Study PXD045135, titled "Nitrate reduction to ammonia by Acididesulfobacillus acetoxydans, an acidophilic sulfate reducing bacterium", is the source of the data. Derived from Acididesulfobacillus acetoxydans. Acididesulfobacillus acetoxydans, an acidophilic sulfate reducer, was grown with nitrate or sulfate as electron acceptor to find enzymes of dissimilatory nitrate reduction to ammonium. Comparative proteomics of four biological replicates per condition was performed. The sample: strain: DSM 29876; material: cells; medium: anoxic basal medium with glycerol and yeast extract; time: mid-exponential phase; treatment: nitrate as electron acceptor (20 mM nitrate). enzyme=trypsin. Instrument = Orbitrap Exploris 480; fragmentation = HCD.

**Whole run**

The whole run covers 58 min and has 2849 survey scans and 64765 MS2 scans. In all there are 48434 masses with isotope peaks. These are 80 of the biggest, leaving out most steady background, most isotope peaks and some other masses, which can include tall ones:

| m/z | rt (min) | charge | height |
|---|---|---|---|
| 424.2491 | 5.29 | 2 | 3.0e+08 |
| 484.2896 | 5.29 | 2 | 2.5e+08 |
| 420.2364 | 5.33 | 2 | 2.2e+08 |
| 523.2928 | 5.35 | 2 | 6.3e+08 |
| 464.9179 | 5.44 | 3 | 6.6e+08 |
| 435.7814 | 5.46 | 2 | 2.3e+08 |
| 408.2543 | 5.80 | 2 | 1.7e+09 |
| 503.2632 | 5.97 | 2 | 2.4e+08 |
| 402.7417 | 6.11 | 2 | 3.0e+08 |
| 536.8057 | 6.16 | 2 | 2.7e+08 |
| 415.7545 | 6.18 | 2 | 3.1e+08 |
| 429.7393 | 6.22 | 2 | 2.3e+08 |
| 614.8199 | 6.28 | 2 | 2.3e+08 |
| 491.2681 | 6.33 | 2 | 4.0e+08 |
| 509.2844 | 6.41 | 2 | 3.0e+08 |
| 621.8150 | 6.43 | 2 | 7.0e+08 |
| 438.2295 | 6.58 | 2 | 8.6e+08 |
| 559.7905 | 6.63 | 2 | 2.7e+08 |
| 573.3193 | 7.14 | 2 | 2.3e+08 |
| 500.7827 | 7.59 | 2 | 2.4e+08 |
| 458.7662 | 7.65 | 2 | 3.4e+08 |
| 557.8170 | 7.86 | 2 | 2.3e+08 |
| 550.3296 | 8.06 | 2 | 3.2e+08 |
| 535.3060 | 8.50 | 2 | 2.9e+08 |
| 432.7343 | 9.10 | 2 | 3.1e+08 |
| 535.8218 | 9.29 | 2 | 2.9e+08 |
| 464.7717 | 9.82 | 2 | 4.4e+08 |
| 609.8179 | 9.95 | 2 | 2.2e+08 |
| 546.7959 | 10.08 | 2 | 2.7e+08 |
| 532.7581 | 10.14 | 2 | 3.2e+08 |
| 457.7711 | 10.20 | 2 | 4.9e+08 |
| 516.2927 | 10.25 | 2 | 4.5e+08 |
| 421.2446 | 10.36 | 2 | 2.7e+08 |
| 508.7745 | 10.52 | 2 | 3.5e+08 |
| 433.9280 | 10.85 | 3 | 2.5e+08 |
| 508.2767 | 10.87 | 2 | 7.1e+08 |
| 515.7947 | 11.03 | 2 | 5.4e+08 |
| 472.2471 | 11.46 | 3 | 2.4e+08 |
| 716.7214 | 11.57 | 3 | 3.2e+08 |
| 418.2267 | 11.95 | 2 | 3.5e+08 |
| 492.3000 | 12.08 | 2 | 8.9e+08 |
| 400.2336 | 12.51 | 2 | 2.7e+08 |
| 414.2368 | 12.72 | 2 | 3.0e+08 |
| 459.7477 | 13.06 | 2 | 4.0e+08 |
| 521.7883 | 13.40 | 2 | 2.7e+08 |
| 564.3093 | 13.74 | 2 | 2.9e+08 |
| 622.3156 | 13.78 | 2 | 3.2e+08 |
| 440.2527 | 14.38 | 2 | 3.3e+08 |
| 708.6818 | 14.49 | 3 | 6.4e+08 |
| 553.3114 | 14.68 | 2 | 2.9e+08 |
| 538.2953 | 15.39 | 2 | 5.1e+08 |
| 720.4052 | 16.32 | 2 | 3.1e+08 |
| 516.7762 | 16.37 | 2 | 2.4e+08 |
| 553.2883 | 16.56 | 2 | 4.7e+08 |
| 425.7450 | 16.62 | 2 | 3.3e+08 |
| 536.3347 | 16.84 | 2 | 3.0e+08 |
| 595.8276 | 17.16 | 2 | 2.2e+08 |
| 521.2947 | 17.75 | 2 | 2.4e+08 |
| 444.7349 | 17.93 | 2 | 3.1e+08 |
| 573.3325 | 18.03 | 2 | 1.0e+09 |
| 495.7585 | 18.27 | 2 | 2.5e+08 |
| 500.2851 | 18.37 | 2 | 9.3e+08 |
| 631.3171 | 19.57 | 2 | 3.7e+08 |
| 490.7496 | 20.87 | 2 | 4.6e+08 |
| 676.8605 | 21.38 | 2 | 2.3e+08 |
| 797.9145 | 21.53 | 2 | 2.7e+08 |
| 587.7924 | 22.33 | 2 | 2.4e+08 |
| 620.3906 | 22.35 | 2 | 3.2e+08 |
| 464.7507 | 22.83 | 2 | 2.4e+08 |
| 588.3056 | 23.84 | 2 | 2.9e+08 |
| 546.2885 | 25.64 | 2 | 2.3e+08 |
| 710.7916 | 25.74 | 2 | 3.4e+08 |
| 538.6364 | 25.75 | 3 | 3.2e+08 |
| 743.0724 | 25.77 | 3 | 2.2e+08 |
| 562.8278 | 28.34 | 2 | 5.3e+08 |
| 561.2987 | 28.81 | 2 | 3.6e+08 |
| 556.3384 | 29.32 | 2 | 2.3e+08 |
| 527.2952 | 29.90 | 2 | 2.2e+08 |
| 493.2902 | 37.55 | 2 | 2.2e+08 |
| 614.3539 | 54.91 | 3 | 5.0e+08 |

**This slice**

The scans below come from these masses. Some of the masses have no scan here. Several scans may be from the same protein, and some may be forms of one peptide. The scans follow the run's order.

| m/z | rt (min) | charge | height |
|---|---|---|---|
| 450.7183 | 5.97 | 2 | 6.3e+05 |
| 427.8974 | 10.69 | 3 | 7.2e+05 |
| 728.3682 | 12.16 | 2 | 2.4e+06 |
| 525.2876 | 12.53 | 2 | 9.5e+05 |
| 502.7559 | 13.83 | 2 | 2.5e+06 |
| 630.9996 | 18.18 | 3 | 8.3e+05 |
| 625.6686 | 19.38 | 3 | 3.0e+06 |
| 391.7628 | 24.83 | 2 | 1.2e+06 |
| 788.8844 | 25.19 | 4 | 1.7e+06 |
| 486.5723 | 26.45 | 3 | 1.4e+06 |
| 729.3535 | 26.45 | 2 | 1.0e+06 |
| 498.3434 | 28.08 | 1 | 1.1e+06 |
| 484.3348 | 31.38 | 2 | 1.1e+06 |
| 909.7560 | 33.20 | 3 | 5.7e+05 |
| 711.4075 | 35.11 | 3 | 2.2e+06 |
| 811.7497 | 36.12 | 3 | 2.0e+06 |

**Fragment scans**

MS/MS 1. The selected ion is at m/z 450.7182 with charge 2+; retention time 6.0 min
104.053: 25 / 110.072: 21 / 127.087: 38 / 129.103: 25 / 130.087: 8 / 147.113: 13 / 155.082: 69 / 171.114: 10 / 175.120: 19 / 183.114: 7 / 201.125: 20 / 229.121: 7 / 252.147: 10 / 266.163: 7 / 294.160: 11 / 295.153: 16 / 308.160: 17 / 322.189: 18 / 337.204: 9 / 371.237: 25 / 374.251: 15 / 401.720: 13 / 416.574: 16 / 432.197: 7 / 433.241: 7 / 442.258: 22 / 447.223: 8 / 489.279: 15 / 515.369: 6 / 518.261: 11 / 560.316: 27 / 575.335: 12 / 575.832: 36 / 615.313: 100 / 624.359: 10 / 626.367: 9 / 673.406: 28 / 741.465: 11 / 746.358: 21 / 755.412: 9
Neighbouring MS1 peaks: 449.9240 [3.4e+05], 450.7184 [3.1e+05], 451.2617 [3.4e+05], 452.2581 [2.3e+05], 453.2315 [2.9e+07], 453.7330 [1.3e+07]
Sequences that fit:
1) GPMPAGNEK, 0.99
Matched peaks: imm M at 104.053, a2 at 127.087, y1-H2O at 129.103, y1-NH3 at 130.087, y1 at 147.113, b2 at 155.082, y6^2 at 308.160, y4 at 447.223, y5 at 518.261, y6 at 615.313, y7 at 746.358

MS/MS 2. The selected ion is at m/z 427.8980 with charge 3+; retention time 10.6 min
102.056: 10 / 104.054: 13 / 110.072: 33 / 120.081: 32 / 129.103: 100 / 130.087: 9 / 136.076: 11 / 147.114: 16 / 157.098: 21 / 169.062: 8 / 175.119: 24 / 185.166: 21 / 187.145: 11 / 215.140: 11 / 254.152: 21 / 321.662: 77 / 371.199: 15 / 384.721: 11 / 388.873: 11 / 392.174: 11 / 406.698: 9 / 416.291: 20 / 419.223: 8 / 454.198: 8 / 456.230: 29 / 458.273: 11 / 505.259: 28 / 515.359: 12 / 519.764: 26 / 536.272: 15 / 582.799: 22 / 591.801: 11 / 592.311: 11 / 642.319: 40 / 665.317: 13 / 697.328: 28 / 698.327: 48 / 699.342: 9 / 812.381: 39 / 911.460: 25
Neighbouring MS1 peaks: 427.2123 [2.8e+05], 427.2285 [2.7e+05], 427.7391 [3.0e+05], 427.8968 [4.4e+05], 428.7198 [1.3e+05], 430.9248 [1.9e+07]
Sequences that fit:
1) VGTIVFEHHSR, 0.99
Matched peaks: imm E at 102.056, imm H at 110.072, imm F at 120.081, a2 at 129.103, b2 at 157.098, y1 at 175.119, internal-TI-CO at 187.145, internal-TI at 215.140, y6^2 at 406.698, y7^2 at 456.230, y4 at 536.272, y10-H2O^2 at 582.799, y10^2 at 591.801, y5 at 665.317, y6 at 812.381, y7 at 911.460

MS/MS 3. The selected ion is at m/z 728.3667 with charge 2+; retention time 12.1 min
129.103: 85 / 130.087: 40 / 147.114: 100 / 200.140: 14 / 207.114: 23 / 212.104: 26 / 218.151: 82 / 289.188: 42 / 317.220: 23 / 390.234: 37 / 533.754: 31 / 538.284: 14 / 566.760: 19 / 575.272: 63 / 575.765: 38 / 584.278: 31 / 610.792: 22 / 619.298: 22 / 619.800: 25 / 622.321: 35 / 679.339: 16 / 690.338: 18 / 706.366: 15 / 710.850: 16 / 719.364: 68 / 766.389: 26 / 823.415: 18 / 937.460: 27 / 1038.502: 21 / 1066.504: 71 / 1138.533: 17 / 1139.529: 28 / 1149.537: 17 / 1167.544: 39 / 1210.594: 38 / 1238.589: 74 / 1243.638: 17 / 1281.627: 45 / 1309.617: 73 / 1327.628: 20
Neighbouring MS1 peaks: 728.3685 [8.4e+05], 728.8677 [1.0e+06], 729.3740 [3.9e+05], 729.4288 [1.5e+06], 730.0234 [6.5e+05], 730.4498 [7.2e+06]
Sequences that fit:
1) AYFREVGNETAAK, 0.99
Matched peaks: y1-H2O at 129.103, y1-NH3 at 130.087, y1 at 147.114, y2-H2O at 200.140, a2 at 207.114, y2 at 218.151, y3 at 289.188, y4 at 390.234, b9^2 at 533.754, b4 at 538.284, b10-H2O^2 at 575.272, b10-NH3^2 at 575.765, b10^2 at 584.278, b11-H2O^2 at 610.792, b11^2 at 619.800, y7 at 690.338, prec-H2O^2 at 719.364, b6 at 766.389, b7 at 823.415, b8 at 937.460, a9 at 1038.502, b9 at 1066.504, b10-H2O at 1149.537, b10 at 1167.544, a11 at 1210.594, b11 at 1238.589, a12 at 1281.627, b12 at 1309.617

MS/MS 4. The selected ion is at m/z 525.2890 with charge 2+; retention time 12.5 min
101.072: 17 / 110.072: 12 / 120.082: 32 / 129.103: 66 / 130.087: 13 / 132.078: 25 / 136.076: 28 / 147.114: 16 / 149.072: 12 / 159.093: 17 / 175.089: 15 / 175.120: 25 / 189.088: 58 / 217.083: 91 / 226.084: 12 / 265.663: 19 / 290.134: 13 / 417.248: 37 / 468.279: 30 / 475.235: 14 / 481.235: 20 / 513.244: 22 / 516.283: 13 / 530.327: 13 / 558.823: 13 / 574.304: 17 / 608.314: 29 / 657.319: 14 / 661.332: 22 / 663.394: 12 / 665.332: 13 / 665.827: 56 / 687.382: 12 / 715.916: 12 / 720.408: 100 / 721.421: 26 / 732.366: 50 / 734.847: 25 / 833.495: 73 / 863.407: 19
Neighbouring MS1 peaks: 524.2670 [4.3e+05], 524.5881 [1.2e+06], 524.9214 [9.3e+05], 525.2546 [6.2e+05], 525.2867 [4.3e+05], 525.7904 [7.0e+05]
Sequences that fit: no reliable match

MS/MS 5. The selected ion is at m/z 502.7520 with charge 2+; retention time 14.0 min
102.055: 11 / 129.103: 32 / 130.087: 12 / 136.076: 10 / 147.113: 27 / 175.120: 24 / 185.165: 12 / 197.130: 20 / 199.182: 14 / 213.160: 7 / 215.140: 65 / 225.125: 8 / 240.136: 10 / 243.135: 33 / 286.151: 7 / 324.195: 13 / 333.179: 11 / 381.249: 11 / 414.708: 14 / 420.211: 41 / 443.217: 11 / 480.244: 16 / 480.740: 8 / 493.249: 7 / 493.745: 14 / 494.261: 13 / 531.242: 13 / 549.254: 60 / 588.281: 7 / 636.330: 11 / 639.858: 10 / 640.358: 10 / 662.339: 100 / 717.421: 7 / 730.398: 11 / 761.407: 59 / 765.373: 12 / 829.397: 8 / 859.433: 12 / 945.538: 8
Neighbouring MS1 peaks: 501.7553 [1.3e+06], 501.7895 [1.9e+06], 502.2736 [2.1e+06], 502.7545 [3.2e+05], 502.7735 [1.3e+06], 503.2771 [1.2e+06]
Sequences that fit:
1) [Gln->pyro-Glu]-QKEGFWAR, 0.90
Matched peaks: imm E at 102.055, y1 at 175.120, b2 at 240.136, prec-H2O^2 at 493.745, y5 at 636.330, y6 at 765.373

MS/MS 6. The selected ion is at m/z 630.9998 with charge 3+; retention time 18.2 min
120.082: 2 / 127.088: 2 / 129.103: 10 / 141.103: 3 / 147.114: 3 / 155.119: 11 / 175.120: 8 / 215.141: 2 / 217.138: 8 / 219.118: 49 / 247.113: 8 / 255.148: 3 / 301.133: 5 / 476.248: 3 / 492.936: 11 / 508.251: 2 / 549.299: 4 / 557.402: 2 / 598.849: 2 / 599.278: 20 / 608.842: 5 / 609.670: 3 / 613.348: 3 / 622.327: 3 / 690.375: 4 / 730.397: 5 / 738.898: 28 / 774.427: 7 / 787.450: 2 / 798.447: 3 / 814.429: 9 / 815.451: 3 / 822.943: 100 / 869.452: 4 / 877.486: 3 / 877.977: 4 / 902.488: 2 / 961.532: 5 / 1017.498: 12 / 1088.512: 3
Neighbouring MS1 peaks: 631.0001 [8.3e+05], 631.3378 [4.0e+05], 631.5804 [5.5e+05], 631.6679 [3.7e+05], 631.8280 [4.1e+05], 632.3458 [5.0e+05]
Sequences that fit:
1) M[Oxidation]VPAPYSEAKEDLIRR, 0.90
Matched peaks: y1 at 175.120, a2 at 219.118, b2 at 247.113, y10^2 at 608.842, prec-CH4SO^3 at 609.670, y11^2 at 690.375, y12^2 at 738.898, y14-NH3^2 at 814.429, y14^2 at 822.943

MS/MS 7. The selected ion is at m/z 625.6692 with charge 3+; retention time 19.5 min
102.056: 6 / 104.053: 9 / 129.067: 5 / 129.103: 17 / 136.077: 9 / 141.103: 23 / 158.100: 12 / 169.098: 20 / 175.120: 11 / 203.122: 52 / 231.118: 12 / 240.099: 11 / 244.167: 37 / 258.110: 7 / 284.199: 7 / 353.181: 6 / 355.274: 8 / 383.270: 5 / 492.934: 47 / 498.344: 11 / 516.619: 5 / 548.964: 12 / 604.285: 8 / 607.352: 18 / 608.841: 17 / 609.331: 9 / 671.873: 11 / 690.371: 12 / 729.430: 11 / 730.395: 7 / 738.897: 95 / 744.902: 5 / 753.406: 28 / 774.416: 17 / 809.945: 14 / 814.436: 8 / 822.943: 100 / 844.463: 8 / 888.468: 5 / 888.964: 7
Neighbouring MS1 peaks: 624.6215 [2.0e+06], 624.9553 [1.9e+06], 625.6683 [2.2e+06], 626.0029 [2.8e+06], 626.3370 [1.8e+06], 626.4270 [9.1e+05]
Compared with scan 6, this peptide measures about 15.99 Da lighter. Recurring here: scan 6's y1, y10^2, y11^2, y12^2 and y14^2. Shifted by that mass: scan 6's b2 to 231.118.
Sequences that fit:
1) MVPAPYSEAKEDLIRR, 0.90
Matched peaks: imm E at 102.056, imm M at 104.053, imm Y at 136.077, internal-PA-CO at 141.103, internal-PA at 169.098, y1 at 175.120, a2 at 203.122, b2 at 231.118, y14^3 at 548.964, y10^2 at 608.841, y11^2 at 690.371, y12^2 at 738.897, y13^2 at 774.416, y14-NH3^2 at 814.436, y14^2 at 822.943

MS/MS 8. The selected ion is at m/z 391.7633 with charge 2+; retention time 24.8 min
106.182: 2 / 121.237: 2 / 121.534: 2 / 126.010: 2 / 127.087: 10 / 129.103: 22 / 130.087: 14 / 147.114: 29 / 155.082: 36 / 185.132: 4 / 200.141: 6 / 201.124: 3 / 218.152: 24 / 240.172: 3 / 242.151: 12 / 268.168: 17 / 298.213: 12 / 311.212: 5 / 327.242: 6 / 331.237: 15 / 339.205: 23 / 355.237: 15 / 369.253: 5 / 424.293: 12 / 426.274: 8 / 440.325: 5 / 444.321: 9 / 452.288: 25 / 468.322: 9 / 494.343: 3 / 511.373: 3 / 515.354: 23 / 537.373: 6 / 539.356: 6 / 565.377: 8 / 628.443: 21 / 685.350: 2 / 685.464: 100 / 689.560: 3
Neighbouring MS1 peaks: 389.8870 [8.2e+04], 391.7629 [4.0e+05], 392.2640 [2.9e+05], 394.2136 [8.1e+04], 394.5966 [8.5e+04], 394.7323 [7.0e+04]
Sequences that fit:
1) PGLALLAK, 0.99
Matched peaks: a2 at 127.087, y1-H2O at 129.103, y1-NH3 at 130.087, y1 at 147.114, b2 at 155.082, internal-LA at 185.132, y2-H2O at 200.141, y2-NH3 at 201.124, y2 at 218.152, a3 at 240.172, internal-GLA at 242.151, b3 at 268.168, internal-LAL at 298.213, a4 at 311.212, y3 at 331.237, b4 at 339.205, internal-GLAL at 355.237, internal-ALLA at 369.253, a5 at 424.293, y4 at 444.321, b5 at 452.288, y5 at 515.354, b6 at 565.377, y6 at 628.443, y7 at 685.464

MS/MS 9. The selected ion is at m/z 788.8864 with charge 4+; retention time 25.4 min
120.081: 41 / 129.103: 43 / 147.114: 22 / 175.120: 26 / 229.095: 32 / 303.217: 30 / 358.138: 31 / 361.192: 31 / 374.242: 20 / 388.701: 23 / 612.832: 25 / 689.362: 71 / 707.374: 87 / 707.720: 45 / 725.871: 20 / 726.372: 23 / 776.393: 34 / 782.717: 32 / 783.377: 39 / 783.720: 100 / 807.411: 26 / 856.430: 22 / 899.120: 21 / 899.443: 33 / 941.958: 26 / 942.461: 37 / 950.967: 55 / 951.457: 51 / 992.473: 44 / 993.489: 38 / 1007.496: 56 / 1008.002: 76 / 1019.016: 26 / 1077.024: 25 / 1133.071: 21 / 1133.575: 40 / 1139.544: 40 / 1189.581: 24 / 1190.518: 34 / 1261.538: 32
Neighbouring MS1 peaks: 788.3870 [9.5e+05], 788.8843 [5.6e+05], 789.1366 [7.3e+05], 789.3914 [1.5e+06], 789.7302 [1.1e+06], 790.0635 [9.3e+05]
Sequences that fit:
1) DRGLAETDRPLPEYEGTLFSESPSSDKR, 0.90
Matched peaks: imm F at 120.081, y1 at 175.120, y2 at 303.217, y7^2 at 388.701, b11^2 at 612.832, y6 at 689.362, b13^2 at 725.871, b13^2 iso1 at 726.372, y7 at 776.393, b14^2 at 807.411, b17-H2O^2 at 941.958, b17-NH3^2 at 942.461, b17^2 at 950.967, y9 at 992.473, b27^3 at 993.489, b18^2 at 1007.496, b18^2 iso1 at 1008.002, y10 at 1139.544

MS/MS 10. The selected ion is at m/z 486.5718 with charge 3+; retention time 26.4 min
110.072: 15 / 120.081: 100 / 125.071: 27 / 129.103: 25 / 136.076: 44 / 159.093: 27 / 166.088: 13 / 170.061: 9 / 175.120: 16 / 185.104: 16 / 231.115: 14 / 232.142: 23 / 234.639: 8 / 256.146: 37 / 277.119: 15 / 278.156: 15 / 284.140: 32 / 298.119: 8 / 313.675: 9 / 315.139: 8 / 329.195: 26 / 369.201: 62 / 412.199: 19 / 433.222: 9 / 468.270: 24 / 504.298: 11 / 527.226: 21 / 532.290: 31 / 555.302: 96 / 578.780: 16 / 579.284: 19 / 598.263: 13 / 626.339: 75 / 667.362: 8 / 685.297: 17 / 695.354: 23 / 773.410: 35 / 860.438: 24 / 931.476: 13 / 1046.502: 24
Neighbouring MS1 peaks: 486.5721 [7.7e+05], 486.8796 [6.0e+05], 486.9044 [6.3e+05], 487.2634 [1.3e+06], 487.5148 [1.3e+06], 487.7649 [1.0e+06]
Sequences that fit:
1) PWQDASFASVHGR, 0.99
Matched peaks: imm H at 110.072, imm F at 120.081, imm W at 159.093, y1 at 175.120, y3^2 at 185.104, y2 at 232.142, y4^2 at 234.639, a2 at 256.146, y5^2 at 278.156, b2 at 284.140, y6^2 at 313.675, y3 at 369.201, b3 at 412.199, y4 at 468.270, b4 at 527.226, y5 at 555.302, y11-H2O^2 at 578.780, y11-H2O^2 iso1 at 579.284, b5 at 598.263, y6 at 626.339, b6 at 685.297, y7 at 773.410, y8 at 860.438, y9 at 931.476, y10 at 1046.502

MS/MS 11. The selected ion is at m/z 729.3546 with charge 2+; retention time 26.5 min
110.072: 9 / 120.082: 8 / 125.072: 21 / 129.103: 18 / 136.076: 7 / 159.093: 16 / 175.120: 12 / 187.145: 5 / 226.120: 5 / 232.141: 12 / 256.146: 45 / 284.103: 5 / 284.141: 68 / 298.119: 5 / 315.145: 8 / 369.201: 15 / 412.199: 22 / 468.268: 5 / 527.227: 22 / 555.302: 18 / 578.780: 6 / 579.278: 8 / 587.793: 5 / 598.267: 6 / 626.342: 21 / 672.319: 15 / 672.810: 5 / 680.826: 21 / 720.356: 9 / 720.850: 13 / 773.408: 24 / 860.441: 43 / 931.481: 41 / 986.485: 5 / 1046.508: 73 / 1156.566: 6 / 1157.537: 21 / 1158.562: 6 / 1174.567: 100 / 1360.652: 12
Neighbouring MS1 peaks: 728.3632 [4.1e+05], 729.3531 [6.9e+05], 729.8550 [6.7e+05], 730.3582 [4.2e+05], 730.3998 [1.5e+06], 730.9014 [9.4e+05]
The same neutral mass as scan 10, in a different charge state and at about the same time. Shared peaks include that scan's y3, y4, y5, y6, y7, y8, y9 and y10.
Sequences that fit:
1) PWQDASFASVHGR, 0.99
Matched peaks: imm H at 110.072, imm F at 120.082, imm W at 159.093, y1 at 175.120, y2 at 232.141, a2 at 256.146, b2 at 284.141, internal-WQ at 315.145, y3 at 369.201, b3 at 412.199, y4 at 468.268, b4 at 527.227, y5 at 555.302, y11-H2O^2 at 578.780, y11-NH3^2 at 579.278, y11^2 at 587.793, b5 at 598.267, y6 at 626.342, y12-NH3^2 at 672.319, y12^2 at 680.826, prec-H2O^2 at 720.356, y7 at 773.408, y8 at 860.441, y9 at 931.481, y10 at 1046.508, y11-H2O at 1156.566, y11-NH3 at 1157.537, y11 at 1174.567, y12 at 1360.652

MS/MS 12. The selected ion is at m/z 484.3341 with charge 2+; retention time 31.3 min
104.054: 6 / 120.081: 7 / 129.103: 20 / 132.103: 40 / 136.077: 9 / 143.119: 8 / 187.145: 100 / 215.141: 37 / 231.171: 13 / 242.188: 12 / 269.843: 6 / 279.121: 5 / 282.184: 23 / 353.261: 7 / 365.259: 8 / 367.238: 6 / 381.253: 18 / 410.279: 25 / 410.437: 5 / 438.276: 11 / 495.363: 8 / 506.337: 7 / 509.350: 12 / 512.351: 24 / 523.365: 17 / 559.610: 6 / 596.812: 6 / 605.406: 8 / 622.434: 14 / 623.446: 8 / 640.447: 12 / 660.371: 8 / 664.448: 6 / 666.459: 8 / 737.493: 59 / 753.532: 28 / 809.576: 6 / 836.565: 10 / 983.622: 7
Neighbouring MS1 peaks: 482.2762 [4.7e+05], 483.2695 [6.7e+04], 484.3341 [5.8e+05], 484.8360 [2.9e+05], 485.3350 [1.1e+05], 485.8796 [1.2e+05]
Sequences that fit:
1) TILKPLAVL, 0.99
Matched peaks: y1 at 132.103, a2 at 187.145, b2 at 215.141, y2 at 231.171, internal-LK at 242.188, internal-PLA at 282.184, internal-PLAV at 381.253, b8-NH3^2 at 410.279, y5 at 512.351, y6 at 640.447, b6 at 666.459, b7 at 737.493, y7 at 753.532, b8 at 836.565

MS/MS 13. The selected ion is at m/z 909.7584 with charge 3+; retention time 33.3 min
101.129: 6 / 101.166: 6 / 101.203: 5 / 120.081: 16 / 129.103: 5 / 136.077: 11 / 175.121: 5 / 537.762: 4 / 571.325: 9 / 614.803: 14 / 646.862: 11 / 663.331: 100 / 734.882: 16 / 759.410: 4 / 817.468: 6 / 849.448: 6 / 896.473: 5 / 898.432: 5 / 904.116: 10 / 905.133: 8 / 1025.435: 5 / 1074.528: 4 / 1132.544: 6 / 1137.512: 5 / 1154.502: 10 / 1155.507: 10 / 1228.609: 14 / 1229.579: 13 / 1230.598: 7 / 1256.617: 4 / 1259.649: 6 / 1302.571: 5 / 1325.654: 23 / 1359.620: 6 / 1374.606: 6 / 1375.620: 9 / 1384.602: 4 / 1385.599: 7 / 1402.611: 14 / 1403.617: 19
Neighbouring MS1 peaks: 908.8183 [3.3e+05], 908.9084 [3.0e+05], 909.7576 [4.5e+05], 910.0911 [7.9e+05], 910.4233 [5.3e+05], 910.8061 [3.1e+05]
Sequences that fit:
1) YFREDWQEFTPPGPENYPELGR, 0.90
Matched peaks: imm F at 120.081, imm Y at 136.077, y1 at 175.121, y9^2 at 537.762, y5 at 571.325, y11^2 at 614.803, y12^2 at 663.331, b7 at 1025.435, y9 at 1074.528, b8 at 1154.502, b8 iso1 at 1155.507, y11 at 1228.609, y12 at 1325.654, b10-H2O at 1384.602, b10-NH3 at 1385.599, b10 at 1402.611, b10 iso1 at 1403.617

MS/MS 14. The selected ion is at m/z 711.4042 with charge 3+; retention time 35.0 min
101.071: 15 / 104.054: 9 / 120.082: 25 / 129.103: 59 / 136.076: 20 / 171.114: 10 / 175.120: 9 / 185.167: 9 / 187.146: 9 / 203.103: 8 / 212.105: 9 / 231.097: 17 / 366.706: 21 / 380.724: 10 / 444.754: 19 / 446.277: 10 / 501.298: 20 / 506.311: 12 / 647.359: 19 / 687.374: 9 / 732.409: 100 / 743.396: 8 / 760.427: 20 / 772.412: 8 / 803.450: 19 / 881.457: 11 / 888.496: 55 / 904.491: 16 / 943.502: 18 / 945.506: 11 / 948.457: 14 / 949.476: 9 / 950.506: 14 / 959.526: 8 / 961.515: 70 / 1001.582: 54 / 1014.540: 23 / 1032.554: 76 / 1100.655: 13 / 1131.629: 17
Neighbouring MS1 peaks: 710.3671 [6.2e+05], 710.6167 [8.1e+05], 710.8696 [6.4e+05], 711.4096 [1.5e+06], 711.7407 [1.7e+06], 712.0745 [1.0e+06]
Sequences that fit:
1) KFAVSNLQLVAGTAPEIFAR, 0.99
Matched peaks: imm Q at 101.071, imm F at 120.082, internal-AV at 171.114, y1 at 175.120, y6^2 at 366.706, b7^2 at 380.724, b8^2 at 444.754, b4 at 446.277, b9^2 at 501.298, y4 at 506.311, b6 at 647.359, y6 at 732.409, b7 at 760.427, y7 at 803.450, b8 at 888.496, y8 at 904.491, y9-H2O at 943.502, y9 at 961.515, b9 at 1001.582, y10-H2O at 1014.540, y10 at 1032.554, b10 at 1100.655, y11 at 1131.629

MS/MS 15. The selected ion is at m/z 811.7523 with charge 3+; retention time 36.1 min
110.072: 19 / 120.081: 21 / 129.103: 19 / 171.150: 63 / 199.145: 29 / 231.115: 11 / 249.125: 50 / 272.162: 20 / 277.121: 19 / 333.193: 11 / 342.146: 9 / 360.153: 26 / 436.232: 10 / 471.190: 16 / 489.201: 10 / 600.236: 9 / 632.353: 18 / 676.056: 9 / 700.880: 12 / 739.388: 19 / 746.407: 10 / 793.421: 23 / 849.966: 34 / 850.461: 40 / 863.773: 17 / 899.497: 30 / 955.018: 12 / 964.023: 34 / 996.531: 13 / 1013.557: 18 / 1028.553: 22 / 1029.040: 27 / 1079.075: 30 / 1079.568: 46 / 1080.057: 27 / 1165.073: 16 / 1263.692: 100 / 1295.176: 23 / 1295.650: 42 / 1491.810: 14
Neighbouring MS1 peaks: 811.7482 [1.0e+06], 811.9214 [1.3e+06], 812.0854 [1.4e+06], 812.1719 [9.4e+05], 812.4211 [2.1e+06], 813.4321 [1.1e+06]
Sequences that fit:
1) EFTEEVINAHPGLSAVQFAFAR, 0.90
Matched peaks: imm H at 110.072, imm F at 120.081, a2 at 249.125, internal-LSA at 272.162, b2 at 277.121, b3-H2O at 360.153, internal-INAH at 436.232, b4-H2O at 489.201, y12^2 at 632.353, y13^2 at 700.880, y6 at 739.388, y15^2 at 793.421, y16^2 at 849.966, y16^2 iso1 at 850.461, y17^2 at 899.497, y18-H2O^2 at 955.018, y18^2 at 964.023, y9 at 996.531, y19^2 at 1028.553, y20^2 at 1079.075, y20^2 iso1 at 1079.568, y12 at 1263.692

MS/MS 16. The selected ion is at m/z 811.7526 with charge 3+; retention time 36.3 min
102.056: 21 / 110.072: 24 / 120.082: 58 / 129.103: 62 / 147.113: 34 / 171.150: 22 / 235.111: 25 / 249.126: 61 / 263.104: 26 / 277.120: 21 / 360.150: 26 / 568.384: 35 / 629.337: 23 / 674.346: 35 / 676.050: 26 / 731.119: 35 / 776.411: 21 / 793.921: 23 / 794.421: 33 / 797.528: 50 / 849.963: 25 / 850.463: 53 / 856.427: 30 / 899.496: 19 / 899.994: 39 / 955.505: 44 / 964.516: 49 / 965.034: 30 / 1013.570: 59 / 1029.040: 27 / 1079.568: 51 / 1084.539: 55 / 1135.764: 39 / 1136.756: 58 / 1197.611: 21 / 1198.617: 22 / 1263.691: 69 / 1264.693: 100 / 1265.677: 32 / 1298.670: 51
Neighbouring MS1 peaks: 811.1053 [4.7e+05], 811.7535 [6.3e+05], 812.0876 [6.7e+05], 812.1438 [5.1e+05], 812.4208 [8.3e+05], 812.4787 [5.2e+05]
The same precursor as scan 15 and at about the same time. Shared peaks include that scan's b2, y12, y16^2 and y17^2.
Sequences that fit:
1) EFTEEVINAHPGLSAVQFAFAR, 0.60
Matched peaks: a1 at 102.056, imm H at 110.072, imm F at 120.082, a2 at 249.126, b2 at 277.120, b3-H2O at 360.150, y16^2 at 849.963, y17^2 at 899.496, y17^2 iso1 at 899.994, y18-NH3^2 at 955.505, y12 at 1263.691, y12 iso1 at 1264.693

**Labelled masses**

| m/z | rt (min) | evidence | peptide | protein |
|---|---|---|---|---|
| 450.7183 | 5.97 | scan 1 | GPMPAGNEK | cinA |
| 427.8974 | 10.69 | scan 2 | VGTIVFEHHSR | Metal-sensitive transcriptional repressor (A0A8S0VX91) |
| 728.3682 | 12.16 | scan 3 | AYFREVGNETAAK | FtsK gamma domain protein (A0A8S0X574) |
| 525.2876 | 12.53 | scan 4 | unassigned | - |
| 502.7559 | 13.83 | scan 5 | [Gln->pyro-Glu]-QKEGFWAR | FtsK gamma domain protein (A0A8S0X574) |
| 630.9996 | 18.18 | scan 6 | M[Oxidation]VPAPYSEAKEDLIRR | Metal-sensitive transcriptional repressor (A0A8S0VX91) |
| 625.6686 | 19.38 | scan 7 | MVPAPYSEAKEDLIRR | Metal-sensitive transcriptional repressor (A0A8S0VX91) |
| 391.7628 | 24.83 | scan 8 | PGLALLAK | cinA |
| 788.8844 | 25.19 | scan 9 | DRGLAETDRPLPEYEGTLFSESPSSDKR | FtsK gamma domain protein (A0A8S0X574) |
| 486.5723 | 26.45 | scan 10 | PWQDASFASVHGR | Cobalt-precorrin-7 (C15)-methyltransferase [decarboxylating]/trimethylsulfonium-tetrahydrofolate N-methyltransferase (A0A8S0WGH9) |
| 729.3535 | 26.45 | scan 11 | PWQDASFASVHGR | Cobalt-precorrin-7 (C15)-methyltransferase [decarboxylating]/trimethylsulfonium-tetrahydrofolate N-methyltransferase (A0A8S0WGH9) |
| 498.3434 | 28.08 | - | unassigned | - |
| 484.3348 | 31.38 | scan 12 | TILKPLAVL | Cobalt-precorrin-7 (C15)-methyltransferase [decarboxylating]/trimethylsulfonium-tetrahydrofolate N-methyltransferase (A0A8S0WGH9) |
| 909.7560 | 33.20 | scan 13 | YFREDWQEFTPPGPENYPELGR | FtsK gamma domain protein (A0A8S0X574) |
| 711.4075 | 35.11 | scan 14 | KFAVSNLQLVAGTAPEIFAR | Cobalt-precorrin-7 (C15)-methyltransferase [decarboxylating]/trimethylsulfonium-tetrahydrofolate N-methyltransferase (A0A8S0WGH9) |
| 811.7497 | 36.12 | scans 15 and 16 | EFTEEVINAHPGLSAVQFAFAR | Cobalt-precorrin-7 (C15)-methyltransferase [decarboxylating]/trimethylsulfonium-tetrahydrofolate N-methyltransferase (A0A8S0WGH9) |

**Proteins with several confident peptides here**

- Scans 1 and 8: 2 peptides of Putative competence-damage inducible protein (cinA, A0A8S0XCI5). These scans cover residues 108-116 and 207-214 of its 420 residues.
- Scans 2, 6 and 7: 2 peptides of Metal-sensitive transcriptional repressor (DEACI_2380, A0A8S0VX91). These scans cover residues 1-16 and 54-64 of its 92 residues.
- Scans 3, 5, 9 and 13: 4 peptides of FtsK gamma domain protein (DEACI_2087, A0A8S0X574). These scans cover residues 100-127, 173-180, 222-243 and 270-282 of its 481 residues.
- Scans 10, 11, 12, 14 and 15: 4 peptides of Cobalt-precorrin-7 (C15)-methyltransferase [decarboxylating]/trimethylsulfonium-tetrahydrofolate N-methyltransferase (DEACI_2573, A0A8S0WGH9). These scans cover residues 90-111, 115-127, 135-143 and 294-313 of its 405 residues. Scan 16 may belong here too.